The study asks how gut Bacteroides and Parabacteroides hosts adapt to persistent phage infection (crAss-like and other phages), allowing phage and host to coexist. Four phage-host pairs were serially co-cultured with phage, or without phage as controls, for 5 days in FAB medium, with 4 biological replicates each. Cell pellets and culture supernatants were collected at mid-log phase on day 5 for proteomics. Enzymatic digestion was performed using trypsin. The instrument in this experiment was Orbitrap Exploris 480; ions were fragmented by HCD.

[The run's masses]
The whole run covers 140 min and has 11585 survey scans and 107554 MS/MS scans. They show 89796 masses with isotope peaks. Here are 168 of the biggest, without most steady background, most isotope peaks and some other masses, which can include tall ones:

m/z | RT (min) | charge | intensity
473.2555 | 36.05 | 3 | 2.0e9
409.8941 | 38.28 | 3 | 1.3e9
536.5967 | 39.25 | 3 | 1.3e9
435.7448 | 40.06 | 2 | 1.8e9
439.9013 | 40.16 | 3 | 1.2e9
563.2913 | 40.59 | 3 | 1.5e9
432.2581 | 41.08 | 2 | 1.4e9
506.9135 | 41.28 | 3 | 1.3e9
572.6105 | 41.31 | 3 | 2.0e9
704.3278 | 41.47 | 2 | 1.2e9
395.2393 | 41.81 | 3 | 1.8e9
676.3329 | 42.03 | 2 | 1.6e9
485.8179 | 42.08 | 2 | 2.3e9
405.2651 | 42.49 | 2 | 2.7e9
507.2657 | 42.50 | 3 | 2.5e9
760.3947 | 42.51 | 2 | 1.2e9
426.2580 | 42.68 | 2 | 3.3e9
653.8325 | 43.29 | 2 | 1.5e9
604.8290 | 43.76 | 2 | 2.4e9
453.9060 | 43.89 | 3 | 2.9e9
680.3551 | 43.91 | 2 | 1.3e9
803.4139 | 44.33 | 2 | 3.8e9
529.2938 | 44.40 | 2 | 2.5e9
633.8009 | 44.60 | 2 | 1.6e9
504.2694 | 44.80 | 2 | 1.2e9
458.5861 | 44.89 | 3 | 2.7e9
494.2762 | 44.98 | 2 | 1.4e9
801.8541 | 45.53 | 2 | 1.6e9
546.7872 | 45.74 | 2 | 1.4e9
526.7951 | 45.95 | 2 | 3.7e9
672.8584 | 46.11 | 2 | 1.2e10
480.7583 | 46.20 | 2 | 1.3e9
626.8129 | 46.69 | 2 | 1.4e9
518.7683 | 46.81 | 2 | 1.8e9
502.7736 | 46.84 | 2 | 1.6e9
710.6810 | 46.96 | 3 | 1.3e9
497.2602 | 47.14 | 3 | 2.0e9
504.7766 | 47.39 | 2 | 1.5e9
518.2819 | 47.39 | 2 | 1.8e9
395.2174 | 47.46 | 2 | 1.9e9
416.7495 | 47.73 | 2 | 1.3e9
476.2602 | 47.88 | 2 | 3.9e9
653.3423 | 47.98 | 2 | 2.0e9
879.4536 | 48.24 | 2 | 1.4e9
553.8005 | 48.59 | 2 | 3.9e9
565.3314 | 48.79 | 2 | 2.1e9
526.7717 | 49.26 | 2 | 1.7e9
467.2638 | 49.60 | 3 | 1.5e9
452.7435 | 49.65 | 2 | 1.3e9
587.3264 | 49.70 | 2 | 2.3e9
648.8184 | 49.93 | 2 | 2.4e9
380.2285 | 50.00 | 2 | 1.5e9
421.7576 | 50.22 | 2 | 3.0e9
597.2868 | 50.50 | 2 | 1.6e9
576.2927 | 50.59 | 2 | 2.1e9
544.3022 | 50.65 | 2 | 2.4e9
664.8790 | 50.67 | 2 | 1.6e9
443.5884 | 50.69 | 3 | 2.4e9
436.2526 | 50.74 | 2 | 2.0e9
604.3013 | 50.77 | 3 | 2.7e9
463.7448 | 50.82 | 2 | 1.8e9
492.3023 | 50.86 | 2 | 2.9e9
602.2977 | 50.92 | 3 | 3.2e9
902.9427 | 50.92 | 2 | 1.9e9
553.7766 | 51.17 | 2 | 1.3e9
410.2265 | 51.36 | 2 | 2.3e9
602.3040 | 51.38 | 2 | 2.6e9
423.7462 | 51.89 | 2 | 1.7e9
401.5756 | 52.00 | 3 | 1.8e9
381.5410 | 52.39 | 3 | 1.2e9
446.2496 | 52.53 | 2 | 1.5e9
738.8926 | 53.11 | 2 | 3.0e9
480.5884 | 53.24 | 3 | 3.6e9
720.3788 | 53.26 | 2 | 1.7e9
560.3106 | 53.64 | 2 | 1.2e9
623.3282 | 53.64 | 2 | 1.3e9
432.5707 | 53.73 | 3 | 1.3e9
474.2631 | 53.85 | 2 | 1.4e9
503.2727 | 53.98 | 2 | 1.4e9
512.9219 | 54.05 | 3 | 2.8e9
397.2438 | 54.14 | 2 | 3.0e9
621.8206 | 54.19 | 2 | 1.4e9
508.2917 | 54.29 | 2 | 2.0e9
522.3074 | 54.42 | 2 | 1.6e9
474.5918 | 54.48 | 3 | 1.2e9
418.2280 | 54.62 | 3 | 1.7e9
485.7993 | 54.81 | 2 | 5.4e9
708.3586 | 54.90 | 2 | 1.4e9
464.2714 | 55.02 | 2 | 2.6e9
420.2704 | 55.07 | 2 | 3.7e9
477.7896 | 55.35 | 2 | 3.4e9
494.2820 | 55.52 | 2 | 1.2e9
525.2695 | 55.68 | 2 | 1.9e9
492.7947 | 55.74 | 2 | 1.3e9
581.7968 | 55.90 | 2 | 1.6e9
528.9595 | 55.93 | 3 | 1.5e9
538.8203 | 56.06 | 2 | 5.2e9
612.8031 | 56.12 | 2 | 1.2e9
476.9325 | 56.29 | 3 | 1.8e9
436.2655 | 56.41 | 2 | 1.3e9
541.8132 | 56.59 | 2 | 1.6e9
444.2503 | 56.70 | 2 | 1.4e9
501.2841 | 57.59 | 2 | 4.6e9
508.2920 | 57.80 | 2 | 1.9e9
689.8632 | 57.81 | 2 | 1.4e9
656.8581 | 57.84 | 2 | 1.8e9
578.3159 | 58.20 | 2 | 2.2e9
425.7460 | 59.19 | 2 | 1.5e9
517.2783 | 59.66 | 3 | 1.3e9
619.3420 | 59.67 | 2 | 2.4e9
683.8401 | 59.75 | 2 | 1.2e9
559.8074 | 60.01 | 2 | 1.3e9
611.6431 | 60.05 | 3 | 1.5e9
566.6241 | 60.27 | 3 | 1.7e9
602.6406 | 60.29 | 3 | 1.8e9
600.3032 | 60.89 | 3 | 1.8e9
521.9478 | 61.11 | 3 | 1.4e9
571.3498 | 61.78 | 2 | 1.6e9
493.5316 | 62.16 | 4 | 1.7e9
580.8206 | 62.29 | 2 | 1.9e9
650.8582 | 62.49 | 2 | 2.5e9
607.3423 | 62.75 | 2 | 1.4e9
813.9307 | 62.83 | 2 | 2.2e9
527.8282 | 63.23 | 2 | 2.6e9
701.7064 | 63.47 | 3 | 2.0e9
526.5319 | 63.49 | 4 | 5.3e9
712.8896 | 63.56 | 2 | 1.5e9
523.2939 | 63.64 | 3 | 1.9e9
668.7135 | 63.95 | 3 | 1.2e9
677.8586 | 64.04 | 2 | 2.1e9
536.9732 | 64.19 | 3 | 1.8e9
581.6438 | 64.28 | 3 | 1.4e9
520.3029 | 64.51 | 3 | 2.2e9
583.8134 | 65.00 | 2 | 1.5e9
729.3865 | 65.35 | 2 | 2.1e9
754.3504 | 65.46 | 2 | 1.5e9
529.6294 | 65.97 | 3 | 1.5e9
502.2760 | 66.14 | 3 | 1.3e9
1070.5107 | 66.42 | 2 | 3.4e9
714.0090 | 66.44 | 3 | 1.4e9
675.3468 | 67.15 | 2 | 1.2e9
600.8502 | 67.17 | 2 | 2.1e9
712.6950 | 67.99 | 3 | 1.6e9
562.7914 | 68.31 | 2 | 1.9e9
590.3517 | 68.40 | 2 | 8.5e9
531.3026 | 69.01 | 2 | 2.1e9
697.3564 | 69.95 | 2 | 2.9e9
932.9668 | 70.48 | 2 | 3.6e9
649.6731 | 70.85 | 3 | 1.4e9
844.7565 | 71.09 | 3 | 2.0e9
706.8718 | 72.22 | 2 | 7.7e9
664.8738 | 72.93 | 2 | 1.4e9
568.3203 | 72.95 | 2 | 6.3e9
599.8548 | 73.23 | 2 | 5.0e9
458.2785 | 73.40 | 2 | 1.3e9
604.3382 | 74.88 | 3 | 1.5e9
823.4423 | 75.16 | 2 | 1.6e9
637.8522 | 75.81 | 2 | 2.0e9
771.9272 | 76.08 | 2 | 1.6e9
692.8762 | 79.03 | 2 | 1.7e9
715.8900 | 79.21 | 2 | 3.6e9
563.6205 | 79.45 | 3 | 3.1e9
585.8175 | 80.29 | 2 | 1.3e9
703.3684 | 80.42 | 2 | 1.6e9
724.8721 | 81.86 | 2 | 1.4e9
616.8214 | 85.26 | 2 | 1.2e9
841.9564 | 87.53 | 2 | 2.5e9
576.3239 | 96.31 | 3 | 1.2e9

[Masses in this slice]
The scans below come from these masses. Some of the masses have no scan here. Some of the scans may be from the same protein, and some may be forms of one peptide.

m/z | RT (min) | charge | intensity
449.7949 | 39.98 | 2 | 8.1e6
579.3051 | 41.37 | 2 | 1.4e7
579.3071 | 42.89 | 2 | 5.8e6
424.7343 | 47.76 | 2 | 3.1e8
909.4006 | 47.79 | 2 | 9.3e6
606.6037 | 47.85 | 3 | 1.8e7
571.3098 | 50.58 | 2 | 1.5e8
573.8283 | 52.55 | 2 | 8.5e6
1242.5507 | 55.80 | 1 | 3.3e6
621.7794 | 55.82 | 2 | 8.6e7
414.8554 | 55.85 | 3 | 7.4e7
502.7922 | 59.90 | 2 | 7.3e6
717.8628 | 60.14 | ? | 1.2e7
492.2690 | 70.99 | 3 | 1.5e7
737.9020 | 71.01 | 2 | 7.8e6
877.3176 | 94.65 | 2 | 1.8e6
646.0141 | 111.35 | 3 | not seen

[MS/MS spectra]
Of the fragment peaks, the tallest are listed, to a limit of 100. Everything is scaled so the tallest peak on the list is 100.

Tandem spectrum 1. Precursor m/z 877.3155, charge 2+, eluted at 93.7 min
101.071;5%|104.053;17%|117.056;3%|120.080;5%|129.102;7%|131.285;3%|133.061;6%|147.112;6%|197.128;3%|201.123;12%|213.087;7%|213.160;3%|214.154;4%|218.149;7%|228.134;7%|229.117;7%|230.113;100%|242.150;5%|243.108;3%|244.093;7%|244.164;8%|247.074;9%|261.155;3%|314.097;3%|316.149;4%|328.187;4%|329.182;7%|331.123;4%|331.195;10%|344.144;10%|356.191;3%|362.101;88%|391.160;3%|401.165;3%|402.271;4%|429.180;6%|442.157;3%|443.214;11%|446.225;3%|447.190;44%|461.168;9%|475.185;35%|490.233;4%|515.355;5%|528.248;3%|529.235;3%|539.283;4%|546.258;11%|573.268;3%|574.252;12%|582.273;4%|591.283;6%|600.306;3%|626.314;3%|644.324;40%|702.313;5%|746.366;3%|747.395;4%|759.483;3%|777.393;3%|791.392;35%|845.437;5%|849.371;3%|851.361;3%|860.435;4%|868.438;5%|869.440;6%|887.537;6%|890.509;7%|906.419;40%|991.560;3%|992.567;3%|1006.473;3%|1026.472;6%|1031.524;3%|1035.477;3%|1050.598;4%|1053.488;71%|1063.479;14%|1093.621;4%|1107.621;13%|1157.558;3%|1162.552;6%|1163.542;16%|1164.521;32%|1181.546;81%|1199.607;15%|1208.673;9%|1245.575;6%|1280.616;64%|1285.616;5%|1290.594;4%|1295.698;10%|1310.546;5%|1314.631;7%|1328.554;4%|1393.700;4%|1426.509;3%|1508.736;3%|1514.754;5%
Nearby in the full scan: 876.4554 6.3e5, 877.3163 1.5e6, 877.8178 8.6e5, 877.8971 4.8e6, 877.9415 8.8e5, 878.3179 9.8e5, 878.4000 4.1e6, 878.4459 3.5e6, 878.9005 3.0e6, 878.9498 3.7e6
Labelled peaks: no assignments
Candidate peptides: no peptide assigned
A peptide near this m/z would explain some peaks: MDDIVQFDFPTDSPK/2 at m/z 877.89, with y(1) at 147.11 | y(2) at 244.16 | b(2) at 247.07 | y(3) at 331.20 | b(3) at 362.10 | y(4) at 446.23 | b(4) at 475.19 | b(5) at 574.25 | y(6) at 644.32 | b(6) at 702.31 | y(7) at 791.39 | y(8) at 906.42 | y(9) at 1053.49 | y(10) at 1181.55 | y(11) at 1280.62 | y(12) at 1393.70 | y(13) at 1508.74

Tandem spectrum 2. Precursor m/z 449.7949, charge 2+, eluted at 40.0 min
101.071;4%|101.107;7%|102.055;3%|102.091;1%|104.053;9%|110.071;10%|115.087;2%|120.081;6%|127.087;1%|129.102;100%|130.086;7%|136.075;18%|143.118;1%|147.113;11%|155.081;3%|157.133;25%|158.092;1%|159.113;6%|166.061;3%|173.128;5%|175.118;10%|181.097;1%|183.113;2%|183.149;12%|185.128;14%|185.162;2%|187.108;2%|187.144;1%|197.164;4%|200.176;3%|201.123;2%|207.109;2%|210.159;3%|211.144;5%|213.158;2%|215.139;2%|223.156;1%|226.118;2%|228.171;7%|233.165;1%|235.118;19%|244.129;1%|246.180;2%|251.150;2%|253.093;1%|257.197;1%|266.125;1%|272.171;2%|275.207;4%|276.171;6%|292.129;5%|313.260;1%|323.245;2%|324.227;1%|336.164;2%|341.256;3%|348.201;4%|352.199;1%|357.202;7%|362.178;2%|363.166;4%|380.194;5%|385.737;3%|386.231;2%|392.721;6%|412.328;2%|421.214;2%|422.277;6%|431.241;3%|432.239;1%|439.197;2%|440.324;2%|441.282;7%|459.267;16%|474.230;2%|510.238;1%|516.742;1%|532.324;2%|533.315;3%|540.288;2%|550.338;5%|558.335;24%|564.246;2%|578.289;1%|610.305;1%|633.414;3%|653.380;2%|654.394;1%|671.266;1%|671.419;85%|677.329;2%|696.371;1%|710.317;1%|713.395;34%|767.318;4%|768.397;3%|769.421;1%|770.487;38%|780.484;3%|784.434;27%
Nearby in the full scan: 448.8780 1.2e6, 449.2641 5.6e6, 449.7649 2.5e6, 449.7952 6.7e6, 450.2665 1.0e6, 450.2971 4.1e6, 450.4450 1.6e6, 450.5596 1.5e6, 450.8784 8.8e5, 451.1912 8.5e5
Labelled peaks: a(1) at 101.11 | y(1)-17 at 158.09 | y(1) at 175.12 | a(2) at 200.18 | b(2)-18 at 210.16 | b(2)-17 at 211.14 | b(2) at 228.17 | a(3) at 313.26 | b(3)-18 at 323.25 | b(3)-17 at 324.23 | b(3) at 341.26 | a(4) at 412.33 | b(4) at 440.32 | p-17(2+) at 441.28 | y(4) at 459.27 | y(5) at 558.34 | y(6)-17 at 654.39 | y(6) at 671.42 | y(7) at 770.49
Candidate peptides:
- KVLVGNIR	confident
Apparently also in the isolation window: LAYQFKK/2 at m/z 449.26, with y(1) at 147.11 | b(2) at 185.13 | y(2) at 275.21 | y(3) at 422.28 | y(4) at 550.34 | y(5) at 713.40 | y(6) at 784.43

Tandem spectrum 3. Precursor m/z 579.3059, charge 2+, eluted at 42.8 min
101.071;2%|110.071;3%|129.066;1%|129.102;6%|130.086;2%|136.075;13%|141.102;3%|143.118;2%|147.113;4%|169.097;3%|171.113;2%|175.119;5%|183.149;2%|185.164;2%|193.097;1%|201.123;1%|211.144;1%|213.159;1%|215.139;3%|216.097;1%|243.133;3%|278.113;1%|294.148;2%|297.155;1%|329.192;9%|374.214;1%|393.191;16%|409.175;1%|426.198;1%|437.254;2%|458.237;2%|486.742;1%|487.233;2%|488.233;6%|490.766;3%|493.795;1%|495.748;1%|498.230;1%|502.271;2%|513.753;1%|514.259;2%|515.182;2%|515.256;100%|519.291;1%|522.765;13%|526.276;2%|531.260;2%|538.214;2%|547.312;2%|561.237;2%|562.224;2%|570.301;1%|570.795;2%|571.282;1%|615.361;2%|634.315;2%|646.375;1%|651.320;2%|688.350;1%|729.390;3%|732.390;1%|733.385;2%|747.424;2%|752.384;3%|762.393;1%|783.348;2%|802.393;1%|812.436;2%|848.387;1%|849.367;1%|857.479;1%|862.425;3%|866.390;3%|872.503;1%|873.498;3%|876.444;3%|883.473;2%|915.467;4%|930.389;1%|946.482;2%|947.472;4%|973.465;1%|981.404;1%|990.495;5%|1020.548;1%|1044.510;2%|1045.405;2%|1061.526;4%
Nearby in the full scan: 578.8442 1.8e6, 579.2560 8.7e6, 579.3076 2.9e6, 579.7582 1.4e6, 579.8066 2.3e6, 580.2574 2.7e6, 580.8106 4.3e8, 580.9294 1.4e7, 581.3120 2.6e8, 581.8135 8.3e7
Labelled peaks: Q immonium at 101.07 | y(1) at 175.12 | a(2) at 183.15 | b(2) at 211.14 | y(3) at 374.21 | y(9)-64(2+) at 490.77 | y(4) at 502.27 | y(9)-17(2+) at 514.26 | y(9)(2+) at 522.77 | p-64(2+) at 547.31 | p-18(2+) at 570.30 | p-17(2+) at 570.80 | y(5) at 615.36 | y(6) at 762.39 | y(7)-64 at 812.44 | y(7) at 876.44 | y(8)-64 at 883.47 | y(8) at 947.47 | y(9) at 1044.51
Candidate peptides:
- LPANM[Oxidation]IQAQR	fairly confident

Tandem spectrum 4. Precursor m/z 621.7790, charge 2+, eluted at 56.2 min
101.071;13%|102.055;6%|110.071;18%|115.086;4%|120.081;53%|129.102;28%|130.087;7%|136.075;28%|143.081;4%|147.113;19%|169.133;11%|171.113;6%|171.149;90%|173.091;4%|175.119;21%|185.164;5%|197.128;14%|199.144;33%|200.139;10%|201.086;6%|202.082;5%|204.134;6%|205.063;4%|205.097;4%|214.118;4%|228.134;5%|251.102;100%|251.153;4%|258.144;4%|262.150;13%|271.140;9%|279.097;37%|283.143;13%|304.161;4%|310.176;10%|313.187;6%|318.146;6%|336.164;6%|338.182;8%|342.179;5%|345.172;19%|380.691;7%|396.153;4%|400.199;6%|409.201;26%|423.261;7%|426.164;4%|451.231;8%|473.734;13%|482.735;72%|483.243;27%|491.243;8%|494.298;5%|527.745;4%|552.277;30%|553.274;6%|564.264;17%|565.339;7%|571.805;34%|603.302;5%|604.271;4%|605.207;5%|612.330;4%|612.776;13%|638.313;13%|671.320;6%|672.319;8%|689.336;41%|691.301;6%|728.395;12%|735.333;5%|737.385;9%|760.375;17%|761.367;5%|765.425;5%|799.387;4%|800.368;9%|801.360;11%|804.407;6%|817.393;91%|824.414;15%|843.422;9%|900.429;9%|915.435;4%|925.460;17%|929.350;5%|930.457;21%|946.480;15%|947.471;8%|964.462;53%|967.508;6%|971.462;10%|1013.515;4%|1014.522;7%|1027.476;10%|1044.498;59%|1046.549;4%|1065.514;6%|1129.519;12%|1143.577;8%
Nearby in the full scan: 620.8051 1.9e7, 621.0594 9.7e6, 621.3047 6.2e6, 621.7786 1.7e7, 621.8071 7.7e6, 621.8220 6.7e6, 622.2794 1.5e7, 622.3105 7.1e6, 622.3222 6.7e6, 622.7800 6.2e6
Labelled peaks: E immonium at 102.06 | H immonium at 110.07 | F immonium at 120.08 | Y immonium at 136.08 | y(1) at 175.12 | int. FG at 205.10 | a(2) at 251.10 | b(2) at 279.10 | y(2) at 304.16 | y(5)-18(2+) at 336.16 | y(5)(2+) at 345.17 | y(6)(2+) at 380.69 | y(7)-18(2+) at 400.20 | y(7)(2+) at 409.20 | b(3) at 426.16 | y(3) at 451.23 | y(8)-18(2+) at 473.73 | y(8)(2+) at 482.74 | y(4) at 552.28 | y(9)(2+) at 564.26 | p-18(2+) at 612.78 | y(5)-18 at 671.32 | y(5) at 689.34 | y(6) at 760.38 | y(7)-18 at 799.39 | y(7)-17 at 800.37 | y(7) at 817.39 | y(8) at 964.46
Candidate peptides:
- DYFGAHTFER	confident
Apparently also in the isolation window: IGM[Oxidation]TSVFSAEGK/2 at m/z 621.81, with y(1) at 147.11 | b(2) at 171.11 | y(2) at 204.13 | b(3) at 318.15 | y(5) at 491.24 | y(6) at 638.31 | y(7) at 737.39 | y(8) at 824.41 | y(9) at 925.46 | y(11) at 1129.52

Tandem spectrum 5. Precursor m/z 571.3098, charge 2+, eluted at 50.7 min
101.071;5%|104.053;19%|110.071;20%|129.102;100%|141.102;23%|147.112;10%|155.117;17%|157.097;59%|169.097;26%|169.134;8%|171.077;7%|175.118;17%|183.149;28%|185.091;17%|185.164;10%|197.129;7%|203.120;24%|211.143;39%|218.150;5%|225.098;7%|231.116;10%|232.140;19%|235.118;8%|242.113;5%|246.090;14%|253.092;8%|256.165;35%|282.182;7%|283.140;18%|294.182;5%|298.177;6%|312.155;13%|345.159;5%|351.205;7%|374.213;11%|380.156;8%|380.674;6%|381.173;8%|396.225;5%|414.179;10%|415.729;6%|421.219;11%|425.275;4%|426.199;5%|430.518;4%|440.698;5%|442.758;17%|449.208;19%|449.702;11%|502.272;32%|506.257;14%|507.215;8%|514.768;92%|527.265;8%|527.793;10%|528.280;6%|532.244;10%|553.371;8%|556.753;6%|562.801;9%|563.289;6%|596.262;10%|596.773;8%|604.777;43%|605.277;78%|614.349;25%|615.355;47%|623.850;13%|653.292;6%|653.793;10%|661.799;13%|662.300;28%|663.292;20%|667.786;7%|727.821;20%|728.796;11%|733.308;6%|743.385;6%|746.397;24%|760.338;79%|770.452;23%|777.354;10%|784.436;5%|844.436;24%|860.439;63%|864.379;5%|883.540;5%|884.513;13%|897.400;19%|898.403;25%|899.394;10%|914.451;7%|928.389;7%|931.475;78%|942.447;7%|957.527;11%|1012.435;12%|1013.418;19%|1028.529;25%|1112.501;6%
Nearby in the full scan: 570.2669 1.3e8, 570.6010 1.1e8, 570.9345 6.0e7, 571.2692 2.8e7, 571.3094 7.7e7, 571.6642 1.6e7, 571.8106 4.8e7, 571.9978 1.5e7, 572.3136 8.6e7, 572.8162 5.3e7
Compared with scan 3, this peptide measures about 15.99 Da lighter. Recurring here: scan 3's b(2), y(1), y(3), y(4) and y(5). Moved by the same mass, divided by the ion's charge: scan 3's y(6) to 746.40, y(7) to 860.44, y(8) to 931.48, y(9) to 1028.53, y(9)(2+) to 514.77.
Labelled peaks: Q immonium at 101.07 | M immonium at 104.05 | y(1) at 175.12 | a(2) at 183.15 | b(2) at 211.14 | b(3) at 282.18 | int. PAN at 283.14 | y(3) at 374.21 | b(4) at 396.23 | int. PANM at 414.18 | y(4) at 502.27 | y(9)-17(2+) at 506.26 | y(9)(2+) at 514.77 | b(5) at 527.27 | p-17(2+) at 562.80 | y(5) at 615.36 | y(6) at 746.40 | y(7) at 860.44 | y(8)-17 at 914.45 | y(8) at 931.48 | y(9) at 1028.53
Candidate peptides:
- LPANMIQAQR	confident
Apparently also in the isolation window: GVVMNPVDHPMGGGEGR/3 at m/z 570.27, with b(2) at 157.10 | y(2) at 232.14 | b(3) at 256.17 | y(6) at 532.24 | y(8) at 760.34 | y(9) at 897.40

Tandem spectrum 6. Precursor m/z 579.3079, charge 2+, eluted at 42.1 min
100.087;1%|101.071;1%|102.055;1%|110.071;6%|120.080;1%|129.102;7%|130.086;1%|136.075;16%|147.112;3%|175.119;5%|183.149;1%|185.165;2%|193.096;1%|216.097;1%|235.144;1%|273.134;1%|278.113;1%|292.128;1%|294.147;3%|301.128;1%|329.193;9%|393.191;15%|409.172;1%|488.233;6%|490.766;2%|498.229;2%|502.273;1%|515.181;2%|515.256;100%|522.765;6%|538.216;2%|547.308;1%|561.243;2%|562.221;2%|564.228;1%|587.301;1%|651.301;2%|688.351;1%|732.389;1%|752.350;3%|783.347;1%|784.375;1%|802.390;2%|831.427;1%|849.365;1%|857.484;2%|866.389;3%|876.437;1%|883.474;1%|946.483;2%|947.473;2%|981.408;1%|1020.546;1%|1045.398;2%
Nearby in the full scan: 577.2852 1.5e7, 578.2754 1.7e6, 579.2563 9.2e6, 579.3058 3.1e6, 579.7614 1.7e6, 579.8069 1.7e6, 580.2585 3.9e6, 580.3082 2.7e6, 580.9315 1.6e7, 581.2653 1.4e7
Same precursor as scan 3. Shared peaks include that scan's y(1), y(4), y(7), y(8) and y(9)(2+).
Labelled peaks: Q immonium at 101.07 | y(1) at 175.12 | a(2) at 183.15 | y(9)-64(2+) at 490.77 | y(4) at 502.27 | y(9)(2+) at 522.77 | p-64(2+) at 547.31 | y(7) at 876.44 | y(8)-64 at 883.47 | y(8) at 947.47
Candidate peptides:
- LPANM[Oxidation]IQAQR	fairly confident
Apparently also in the isolation window: AGYNTIEDM[Oxidation]K/2 at m/z 579.26, with y(1) at 147.11 | b(3) at 292.13 | y(2) at 294.15 | y(3) at 409.17 | y(4) at 538.22 | y(5) at 651.30 | y(6) at 752.35 | y(7) at 866.39

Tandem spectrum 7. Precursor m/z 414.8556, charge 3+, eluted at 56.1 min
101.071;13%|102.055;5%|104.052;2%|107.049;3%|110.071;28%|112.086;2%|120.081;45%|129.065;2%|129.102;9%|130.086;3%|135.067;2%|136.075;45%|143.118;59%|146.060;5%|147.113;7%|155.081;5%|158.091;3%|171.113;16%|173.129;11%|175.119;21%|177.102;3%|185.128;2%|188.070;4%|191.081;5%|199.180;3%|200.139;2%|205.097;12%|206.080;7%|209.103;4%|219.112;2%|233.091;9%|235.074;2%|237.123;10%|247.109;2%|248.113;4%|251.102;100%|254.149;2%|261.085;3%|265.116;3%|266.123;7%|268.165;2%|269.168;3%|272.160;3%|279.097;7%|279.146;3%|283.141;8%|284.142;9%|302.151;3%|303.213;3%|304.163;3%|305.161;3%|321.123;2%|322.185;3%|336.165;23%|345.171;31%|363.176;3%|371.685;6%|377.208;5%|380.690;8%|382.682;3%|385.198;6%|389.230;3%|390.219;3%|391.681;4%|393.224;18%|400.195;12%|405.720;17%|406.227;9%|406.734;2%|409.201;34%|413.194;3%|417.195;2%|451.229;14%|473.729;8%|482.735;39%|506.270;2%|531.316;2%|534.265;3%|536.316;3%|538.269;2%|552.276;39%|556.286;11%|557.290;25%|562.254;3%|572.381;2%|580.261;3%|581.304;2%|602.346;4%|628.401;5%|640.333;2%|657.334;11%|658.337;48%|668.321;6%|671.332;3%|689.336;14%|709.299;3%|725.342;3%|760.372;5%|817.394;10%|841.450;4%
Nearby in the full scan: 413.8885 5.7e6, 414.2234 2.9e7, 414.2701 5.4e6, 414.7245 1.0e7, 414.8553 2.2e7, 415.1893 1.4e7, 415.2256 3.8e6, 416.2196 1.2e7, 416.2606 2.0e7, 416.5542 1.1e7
Same neutral mass as scan 4, in a different charge state and at about the same time. The peaks in common include scan 4's y(4), y(5), y(5)(2+), y(6), y(6)(2+), y(7), y(7)(2+) and y(8)(2+).
Labelled peaks: int. GA-28 at 101.07 | E immonium at 102.06 | H immonium at 110.07 | R-17 immonium at 112.09 | F immonium at 120.08 | int. GA at 129.07 | Y immonium at 136.08 | y(1)-17 at 158.09 | y(1) at 175.12 | int. FG-28 at 177.10 | int. FG at 205.10 | int. AH at 209.10 | a(2) at 251.10 | b(2)-18 at 261.09 | int. GAH at 266.12 | b(2) at 279.10 | y(2) at 304.16 | y(5)-18(2+) at 336.17 | y(5)(2+) at 345.17 | y(6)-18(2+) at 371.69 | y(6)(2+) at 380.69 | y(7)-18(2+) at 400.20 | y(7)(2+) at 409.20 | int. FGAH at 413.19 | y(3) at 451.23 | y(8)-18(2+) at 473.73 | y(8)(2+) at 482.74 | y(4)-18 at 534.27 | y(4) at 552.28 | y(5) at 689.34 | y(6) at 760.37 | y(7) at 817.39
Candidate peptides:
- DYFGAHTFER	confident
Apparently also in the isolation window: GLTYAFR/2 at m/z 414.22, with b(2) at 171.11 | b(3) at 272.16 | y(2) at 322.19 | y(3) at 393.22 | y(4) at 556.29 | y(5) at 657.33

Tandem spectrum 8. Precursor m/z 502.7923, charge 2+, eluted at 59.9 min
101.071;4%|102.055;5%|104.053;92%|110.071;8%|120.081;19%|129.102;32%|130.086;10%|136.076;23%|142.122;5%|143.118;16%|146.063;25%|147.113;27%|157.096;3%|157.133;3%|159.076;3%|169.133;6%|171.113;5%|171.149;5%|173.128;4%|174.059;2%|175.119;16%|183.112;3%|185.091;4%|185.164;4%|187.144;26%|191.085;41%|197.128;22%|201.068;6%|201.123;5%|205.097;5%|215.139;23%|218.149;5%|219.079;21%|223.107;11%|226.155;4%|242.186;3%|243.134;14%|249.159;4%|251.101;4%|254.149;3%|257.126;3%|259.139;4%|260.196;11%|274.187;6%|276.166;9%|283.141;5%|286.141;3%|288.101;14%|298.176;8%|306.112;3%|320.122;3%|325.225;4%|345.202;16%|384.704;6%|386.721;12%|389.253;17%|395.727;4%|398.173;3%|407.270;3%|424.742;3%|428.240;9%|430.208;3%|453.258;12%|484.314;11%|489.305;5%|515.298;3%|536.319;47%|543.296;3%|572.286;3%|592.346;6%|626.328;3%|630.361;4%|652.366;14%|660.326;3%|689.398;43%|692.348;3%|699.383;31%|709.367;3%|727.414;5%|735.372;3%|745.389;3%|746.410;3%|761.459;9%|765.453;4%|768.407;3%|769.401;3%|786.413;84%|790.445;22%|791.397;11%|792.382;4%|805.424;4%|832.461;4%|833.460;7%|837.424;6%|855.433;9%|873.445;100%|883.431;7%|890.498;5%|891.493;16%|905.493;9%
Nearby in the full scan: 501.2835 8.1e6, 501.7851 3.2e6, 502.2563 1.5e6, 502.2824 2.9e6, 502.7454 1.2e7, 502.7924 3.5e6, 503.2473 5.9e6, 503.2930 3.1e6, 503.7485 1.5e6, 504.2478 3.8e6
Labelled peaks: Q immonium at 101.07 | F immonium at 120.08 | y(1)-18 at 129.10 | y(1)-17 at 130.09 | y(1) at 147.11 | a(2) at 187.14 | b(2)-18 at 197.13 | b(2) at 215.14 | y(2)-18 at 242.19 | y(2) at 260.20 | int. PGQ at 283.14 | b(3)-18 at 298.18 | y(6)(2+) at 345.20 | y(7)-18(2+) at 386.72 | y(7)(2+) at 395.73 | y(3) at 407.27 | int. PGQF at 430.21 | int. PGQFL at 543.30 | y(5) at 592.35 | y(6) at 689.40 | b(7) at 745.39 | y(7) at 790.45 | y(8) at 891.49
Candidate peptides:
- ITTPGQFLK	confident
Apparently also in the isolation window: MSSYFLTR/2 at m/z 502.75, with y(1) at 175.12 | b(2) at 219.08 | y(2) at 276.17 | b(3) at 306.11 | y(3) at 389.25 | y(4) at 536.32 | y(5) at 699.38 | y(6) at 786.41 | y(7) at 873.45

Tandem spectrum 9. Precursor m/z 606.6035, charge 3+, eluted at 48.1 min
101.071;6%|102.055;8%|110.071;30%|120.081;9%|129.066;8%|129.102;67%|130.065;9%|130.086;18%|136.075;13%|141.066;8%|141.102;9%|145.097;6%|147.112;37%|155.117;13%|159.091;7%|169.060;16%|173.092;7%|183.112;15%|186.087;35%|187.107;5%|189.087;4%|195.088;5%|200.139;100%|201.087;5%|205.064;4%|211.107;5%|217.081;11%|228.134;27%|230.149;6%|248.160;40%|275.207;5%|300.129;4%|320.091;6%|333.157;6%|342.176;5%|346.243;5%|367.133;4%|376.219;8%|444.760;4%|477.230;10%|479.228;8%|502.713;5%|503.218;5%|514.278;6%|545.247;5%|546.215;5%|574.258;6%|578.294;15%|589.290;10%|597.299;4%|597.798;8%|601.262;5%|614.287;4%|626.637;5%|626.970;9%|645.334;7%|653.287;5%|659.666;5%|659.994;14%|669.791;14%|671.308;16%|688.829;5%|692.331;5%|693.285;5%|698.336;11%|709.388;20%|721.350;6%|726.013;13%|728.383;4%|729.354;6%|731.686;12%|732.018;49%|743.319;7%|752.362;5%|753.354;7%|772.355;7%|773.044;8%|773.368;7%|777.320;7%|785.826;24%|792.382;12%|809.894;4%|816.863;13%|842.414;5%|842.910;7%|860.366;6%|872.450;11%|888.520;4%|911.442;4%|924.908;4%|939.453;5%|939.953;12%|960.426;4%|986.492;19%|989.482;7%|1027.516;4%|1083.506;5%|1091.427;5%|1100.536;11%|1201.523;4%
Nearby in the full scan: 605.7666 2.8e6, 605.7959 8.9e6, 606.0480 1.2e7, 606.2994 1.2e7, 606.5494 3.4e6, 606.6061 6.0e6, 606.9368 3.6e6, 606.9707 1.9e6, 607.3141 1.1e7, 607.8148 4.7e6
Labelled peaks: Q immonium at 101.07 | E immonium at 102.06 | H immonium at 110.07 | F immonium at 120.08 | y(1)-18 at 129.10 | y(1)-17 at 130.09 | y(1) at 147.11 | W immonium at 159.09 | b(2)-17 at 169.06 | y(3)-18(2+) at 173.09 | b(2) at 186.09 | y(2)-18 at 230.15 | y(2) at 248.16 | b(3) at 333.16 | int. HGGD at 367.13 | y(5) at 477.23 | b(9)(2+) at 574.26 | y(11)(2+) at 601.26 | y(6) at 614.29 | y(12)(2+) at 669.79 | y(7) at 671.31 | y(13)(2+) at 743.32 | y(8) at 772.36 | b(14)-17(2+) at 777.32 | b(14)(2+) at 785.83 | y(14)(2+) at 816.86 | b(7) at 860.37 | y(11) at 1201.52
Candidate peptides:
- GQFFHENWTGHGGDTK	confident
Apparently also in the isolation window: INNYGYITQK/2 at m/z 607.31, with b(2) at 228.13 | b(3) at 342.18 | y(3) at 376.22 | y(6) at 709.39 | y(7) at 872.45 | b(8) at 939.45 | y(8) at 986.49 | y(9) at 1100.54

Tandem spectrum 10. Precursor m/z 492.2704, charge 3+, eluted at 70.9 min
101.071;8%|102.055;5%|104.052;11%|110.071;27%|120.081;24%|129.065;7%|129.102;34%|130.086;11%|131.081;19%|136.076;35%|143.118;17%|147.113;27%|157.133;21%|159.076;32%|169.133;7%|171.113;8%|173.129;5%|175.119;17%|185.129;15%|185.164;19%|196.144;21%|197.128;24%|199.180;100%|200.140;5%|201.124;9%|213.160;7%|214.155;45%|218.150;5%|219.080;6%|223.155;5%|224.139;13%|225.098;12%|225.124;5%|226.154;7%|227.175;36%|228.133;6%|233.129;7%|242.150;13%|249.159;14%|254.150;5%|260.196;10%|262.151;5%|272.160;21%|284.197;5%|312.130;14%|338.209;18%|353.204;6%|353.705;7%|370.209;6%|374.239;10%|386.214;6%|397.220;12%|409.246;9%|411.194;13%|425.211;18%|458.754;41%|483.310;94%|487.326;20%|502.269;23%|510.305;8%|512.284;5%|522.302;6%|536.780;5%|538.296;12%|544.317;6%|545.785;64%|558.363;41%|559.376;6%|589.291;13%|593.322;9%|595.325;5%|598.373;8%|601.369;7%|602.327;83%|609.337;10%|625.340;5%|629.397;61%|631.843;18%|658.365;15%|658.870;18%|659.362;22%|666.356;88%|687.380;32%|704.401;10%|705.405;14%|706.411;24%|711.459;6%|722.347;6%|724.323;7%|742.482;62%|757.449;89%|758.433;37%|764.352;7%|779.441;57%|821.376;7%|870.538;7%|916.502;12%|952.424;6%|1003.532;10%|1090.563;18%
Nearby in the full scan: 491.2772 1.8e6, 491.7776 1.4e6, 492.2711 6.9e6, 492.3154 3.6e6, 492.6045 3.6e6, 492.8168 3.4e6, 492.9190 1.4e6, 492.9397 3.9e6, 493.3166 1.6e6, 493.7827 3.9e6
Labelled peaks: H immonium at 110.07 | F immonium at 120.08 | a(2) at 131.08 | b(2) at 159.08 | y(1) at 175.12 | b(3)-18 at 254.15 | y(2) at 262.15 | b(3) at 272.16 | int. GII at 284.20 | int. SSH at 312.13 | int. ISSH at 425.21 | y(8)(2+) at 458.75 | y(9)(2+) at 502.27 | y(4) at 522.30 | y(10)-18(2+) at 536.78 | y(10)(2+) at 545.79 | y(11)-18(2+) at 593.32 | y(11)(2+) at 602.33 | y(5) at 609.34 | y(12)(2+) at 658.87 | y(6) at 666.36 | y(13)(2+) at 687.38 | y(7) at 779.44 | y(8) at 916.50 | y(9) at 1003.53 | y(10) at 1090.56
Candidate peptides:
- TGIISSHLGSFLSR	confident
Apparently also in the isolation window: QILAALNIK/2 at m/z 492.32, with y(1) at 147.11 | b(2) at 242.15 | y(2) at 260.20 | y(3) at 374.24 | y(4) at 487.33 | y(5) at 558.36 | y(6) at 629.40 | y(7) at 742.48

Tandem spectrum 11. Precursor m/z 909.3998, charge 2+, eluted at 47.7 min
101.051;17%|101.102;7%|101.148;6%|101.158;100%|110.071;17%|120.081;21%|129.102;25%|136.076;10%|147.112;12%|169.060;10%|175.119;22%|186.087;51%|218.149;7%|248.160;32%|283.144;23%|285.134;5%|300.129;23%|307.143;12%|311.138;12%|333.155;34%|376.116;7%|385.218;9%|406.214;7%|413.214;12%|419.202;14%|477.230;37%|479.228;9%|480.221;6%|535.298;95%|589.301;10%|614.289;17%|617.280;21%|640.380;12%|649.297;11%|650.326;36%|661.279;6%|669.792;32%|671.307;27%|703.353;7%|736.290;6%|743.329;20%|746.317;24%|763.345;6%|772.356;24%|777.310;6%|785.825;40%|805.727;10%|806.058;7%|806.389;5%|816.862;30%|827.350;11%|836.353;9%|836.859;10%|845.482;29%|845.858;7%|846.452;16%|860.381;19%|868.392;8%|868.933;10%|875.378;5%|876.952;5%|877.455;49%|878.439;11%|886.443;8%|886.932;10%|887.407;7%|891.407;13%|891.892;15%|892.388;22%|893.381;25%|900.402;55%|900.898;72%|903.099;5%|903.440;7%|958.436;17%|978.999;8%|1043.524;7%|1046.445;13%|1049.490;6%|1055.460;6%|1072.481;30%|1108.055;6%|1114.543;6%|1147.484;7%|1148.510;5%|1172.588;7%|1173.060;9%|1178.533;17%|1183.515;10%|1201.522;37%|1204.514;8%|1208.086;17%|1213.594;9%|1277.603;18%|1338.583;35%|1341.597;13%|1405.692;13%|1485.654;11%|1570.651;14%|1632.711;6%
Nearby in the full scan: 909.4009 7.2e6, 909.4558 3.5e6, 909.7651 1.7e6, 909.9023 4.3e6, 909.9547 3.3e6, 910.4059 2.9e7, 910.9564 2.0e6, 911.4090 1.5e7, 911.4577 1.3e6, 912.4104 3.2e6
The same neutral mass as scan 9, at another charge and at about the same time. Recurring here: that scan's y(5), y(6), y(7), y(8), y(11), y(12)(2+), y(13)(2+) and y(14)(2+).
Labelled peaks: H immonium at 110.07 | F immonium at 120.08 | y(1)-18 at 129.10 | y(1) at 147.11 | b(2)-17 at 169.06 | b(2) at 186.09 | y(2) at 248.16 | int. FH at 285.13 | b(3) at 333.16 | y(5) at 477.23 | b(4) at 480.22 | y(6) at 614.29 | b(5) at 617.28 | y(12)-17(2+) at 661.28 | y(12)(2+) at 669.79 | y(7) at 671.31 | y(13)(2+) at 743.33 | b(6) at 746.32 | y(8) at 772.36 | b(14)-17(2+) at 777.31 | b(14)(2+) at 785.83 | y(14)(2+) at 816.86 | b(15)-18(2+) at 827.35 | b(15)(2+) at 836.35 | b(15)(2+) 13C at 836.86 | p-18(2+) at 900.40 | p-17(2+) at 900.90 | y(9) at 958.44 | b(8) at 1046.45 | y(10)-17 at 1055.46 | y(10) at 1072.48 | b(9) at 1147.48 | y(11)-18 at 1183.52 | y(11) at 1201.52 | b(10) at 1204.51 | y(12) at 1338.58 | y(13) at 1485.65 | b(14) at 1570.65 | y(14) at 1632.71
Candidate peptides:
- GQFFHENWTGHGGDTK	confident

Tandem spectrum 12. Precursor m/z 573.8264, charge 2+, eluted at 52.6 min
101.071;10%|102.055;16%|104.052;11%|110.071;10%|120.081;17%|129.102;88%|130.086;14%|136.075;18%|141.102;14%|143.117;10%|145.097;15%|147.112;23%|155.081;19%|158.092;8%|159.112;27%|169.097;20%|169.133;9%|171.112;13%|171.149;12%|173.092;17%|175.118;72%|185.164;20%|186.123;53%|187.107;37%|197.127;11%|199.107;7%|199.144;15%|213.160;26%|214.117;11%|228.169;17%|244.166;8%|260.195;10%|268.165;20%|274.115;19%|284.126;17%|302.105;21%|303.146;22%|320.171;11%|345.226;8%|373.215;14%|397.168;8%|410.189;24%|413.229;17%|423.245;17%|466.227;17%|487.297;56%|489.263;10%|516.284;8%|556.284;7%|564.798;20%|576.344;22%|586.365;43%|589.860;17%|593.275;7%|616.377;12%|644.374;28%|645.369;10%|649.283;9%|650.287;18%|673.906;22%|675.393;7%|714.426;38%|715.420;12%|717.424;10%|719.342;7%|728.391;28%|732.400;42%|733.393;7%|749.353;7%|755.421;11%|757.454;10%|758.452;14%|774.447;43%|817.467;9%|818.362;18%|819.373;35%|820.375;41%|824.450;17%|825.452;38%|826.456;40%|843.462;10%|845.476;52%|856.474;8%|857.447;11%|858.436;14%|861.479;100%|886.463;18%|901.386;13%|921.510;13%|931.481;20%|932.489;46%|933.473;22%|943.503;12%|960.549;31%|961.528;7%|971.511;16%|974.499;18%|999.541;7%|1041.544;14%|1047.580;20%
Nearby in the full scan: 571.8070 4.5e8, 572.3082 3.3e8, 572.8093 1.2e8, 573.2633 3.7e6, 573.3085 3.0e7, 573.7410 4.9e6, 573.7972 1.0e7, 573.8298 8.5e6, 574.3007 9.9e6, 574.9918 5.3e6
Labelled peaks: Q immonium at 101.07 | y(1)-17 at 158.09 | a(2) at 159.11 | b(2)-18 at 169.10 | y(1) at 175.12 | b(2) at 187.11 | b(3)-18 at 268.17 | y(5) at 616.38 | y(6) at 717.42 | y(7) at 774.45 | y(8)-18 at 843.46 | y(8) at 861.48 | y(9) at 960.55 | y(10) at 1047.58
Candidate peptides:
- VSVSGTTLQVR	confident

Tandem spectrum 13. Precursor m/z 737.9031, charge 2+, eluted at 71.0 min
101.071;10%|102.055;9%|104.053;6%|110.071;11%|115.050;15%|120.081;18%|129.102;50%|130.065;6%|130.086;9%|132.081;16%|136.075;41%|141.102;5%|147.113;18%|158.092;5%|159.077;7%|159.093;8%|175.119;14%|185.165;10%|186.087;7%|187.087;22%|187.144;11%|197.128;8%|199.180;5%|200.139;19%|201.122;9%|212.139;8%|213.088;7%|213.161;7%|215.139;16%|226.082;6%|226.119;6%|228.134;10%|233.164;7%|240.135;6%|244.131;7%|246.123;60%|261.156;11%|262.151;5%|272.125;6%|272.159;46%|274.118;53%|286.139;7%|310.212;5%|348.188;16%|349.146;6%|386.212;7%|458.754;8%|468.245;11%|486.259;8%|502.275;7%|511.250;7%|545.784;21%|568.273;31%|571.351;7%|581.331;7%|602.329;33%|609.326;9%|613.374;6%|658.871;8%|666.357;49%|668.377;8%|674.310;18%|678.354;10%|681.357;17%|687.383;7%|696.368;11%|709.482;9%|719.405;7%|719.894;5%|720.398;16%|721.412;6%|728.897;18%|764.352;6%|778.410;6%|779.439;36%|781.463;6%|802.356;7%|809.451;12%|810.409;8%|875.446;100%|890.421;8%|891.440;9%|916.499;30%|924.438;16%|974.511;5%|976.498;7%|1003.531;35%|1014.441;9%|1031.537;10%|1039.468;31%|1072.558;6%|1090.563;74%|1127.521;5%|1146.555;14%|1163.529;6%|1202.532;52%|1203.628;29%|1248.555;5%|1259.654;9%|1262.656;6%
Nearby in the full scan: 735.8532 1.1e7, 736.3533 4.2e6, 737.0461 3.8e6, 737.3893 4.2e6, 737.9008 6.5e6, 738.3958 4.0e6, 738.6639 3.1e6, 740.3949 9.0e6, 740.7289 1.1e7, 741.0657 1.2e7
The same neutral mass as scan 10, in a different charge state and at about the same time. Shared peaks include that scan's y(8)(2+), y(9), y(9)(2+), y(10), y(10)(2+), y(11)(2+), y(12)(2+) and y(13)(2+).
Labelled peaks: H immonium at 110.07 | F immonium at 120.08 | y(1)-17 at 158.09 | b(2) at 159.08 | y(1) at 175.12 | y(2) at 262.15 | b(3) at 272.16 | y(8)(2+) at 458.75 | b(10)-18(2+) at 468.25 | y(9)(2+) at 502.28 | y(10)(2+) at 545.78 | y(11)(2+) at 602.33 | y(12)(2+) at 658.87 | y(6) at 666.36 | a(7) at 668.38 | b(7)-18 at 678.35 | y(13)(2+) at 687.38 | b(7) at 696.37 | p-18(2+) at 728.90 | y(7) at 779.44 | b(8) at 809.45 | y(8) at 916.50 | y(9) at 1003.53 | y(10)-18 at 1072.56 | y(10) at 1090.56
Candidate peptides:
- TGIISSHLGSFLSR	confident

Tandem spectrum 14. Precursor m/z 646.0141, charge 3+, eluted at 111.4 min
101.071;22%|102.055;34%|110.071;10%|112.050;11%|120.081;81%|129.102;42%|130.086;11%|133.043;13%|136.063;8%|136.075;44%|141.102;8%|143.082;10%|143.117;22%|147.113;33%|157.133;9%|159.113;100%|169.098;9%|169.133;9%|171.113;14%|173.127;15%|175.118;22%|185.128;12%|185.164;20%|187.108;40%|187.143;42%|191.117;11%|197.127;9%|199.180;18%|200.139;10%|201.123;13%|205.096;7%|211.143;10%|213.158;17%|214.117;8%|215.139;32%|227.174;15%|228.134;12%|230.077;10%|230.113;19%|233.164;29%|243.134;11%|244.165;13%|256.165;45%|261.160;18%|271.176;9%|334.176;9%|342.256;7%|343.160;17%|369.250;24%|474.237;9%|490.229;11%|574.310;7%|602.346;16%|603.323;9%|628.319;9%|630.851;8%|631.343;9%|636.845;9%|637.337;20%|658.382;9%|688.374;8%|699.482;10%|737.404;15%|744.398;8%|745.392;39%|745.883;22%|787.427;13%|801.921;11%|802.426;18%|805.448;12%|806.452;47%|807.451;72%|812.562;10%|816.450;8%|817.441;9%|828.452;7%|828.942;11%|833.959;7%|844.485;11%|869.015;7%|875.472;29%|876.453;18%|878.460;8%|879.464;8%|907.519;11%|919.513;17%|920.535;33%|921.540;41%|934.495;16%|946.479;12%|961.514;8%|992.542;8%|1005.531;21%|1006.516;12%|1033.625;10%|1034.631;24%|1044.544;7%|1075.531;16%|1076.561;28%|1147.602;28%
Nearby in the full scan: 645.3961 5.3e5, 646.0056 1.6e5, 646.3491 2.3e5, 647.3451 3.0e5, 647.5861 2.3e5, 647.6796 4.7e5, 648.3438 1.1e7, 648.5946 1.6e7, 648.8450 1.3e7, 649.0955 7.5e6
Labelled peaks: Q immonium at 101.07 | E immonium at 102.06 | F immonium at 120.08 | y(1)-18 at 129.10 | y(1)-17 at 130.09 | y(1) at 147.11 | a(2) at 159.11 | b(2)-18 at 169.10 | b(2) at 187.11 | int. AAA at 214.12 | y(2) at 244.17 | int. IAA at 256.17 | b(3) at 334.18 | int. LND at 343.16 | int. FLND at 490.23 | y(11)(2+) at 574.31 | y(12)(2+) at 630.85 | y(6) at 658.38 | y(13)(2+) at 688.37 | y(14)(2+) at 745.39 | y(7) at 787.43 | y(15)(2+) at 801.92 | y(15)(2+) 13C at 802.43 | y(16)(2+) at 875.47 | y(8) at 934.50 | y(9) at 1005.53 | y(10) at 1076.56 | y(11) at 1147.60
Candidate peptides:
- SVFLNDIAAAFEASQKPK	fairly confident

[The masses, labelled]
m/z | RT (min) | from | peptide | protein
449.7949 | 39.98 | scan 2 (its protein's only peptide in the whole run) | KVLVGNIR | ziaA (rests on one peptide)
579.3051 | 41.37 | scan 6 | LPANM[Oxidation]IQAQR | gndA
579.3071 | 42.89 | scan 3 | LPANM[Oxidation]IQAQR | gndA
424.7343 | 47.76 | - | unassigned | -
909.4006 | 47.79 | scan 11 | GQFFHENWTGHGGDTK | gndA
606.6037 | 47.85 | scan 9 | GQFFHENWTGHGGDTK | gndA
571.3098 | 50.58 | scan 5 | LPANMIQAQR | gndA
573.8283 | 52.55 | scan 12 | VSVSGTTLQVR | Rieske domain-containing protein (A0A415N7X4)
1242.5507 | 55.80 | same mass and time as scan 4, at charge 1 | DYFGAHTFER | gndA
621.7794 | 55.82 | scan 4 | DYFGAHTFER | gndA
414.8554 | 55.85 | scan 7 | DYFGAHTFER | gndA
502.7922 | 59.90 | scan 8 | ITTPGQFLK | Rieske domain-containing protein (A0A415N7X4)
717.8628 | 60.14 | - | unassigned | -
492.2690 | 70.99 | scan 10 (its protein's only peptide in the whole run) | TGIISSHLGSFLSR | HEPN domain-containing protein (A0A415N7E5) (rests on one peptide)
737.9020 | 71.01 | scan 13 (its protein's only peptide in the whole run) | TGIISSHLGSFLSR | HEPN domain-containing protein (A0A415N7E5) (rests on one peptide)
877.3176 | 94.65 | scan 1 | unassigned | -
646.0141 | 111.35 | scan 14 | SVFLNDIAAAFEASQKPK | gndA

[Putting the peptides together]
- Scans 3, 4, 5, 6, 7, 9, 11 and 14: 4 peptides of 6-phosphogluconate dehydrogenase, decarboxylating (gndA, A0A6N2RPL0, Bacteroides intestinalis). These scans cover residues 381-398, 449-468 and 474-489 of its 495 residues.
- Scans 8 and 12: 2 peptides of Rieske domain-containing protein (DWZ95_12890, A0A415N7X4, Bacteroides intestinalis). These scans cover residues 45-53 and 138-148 of its 149 residues.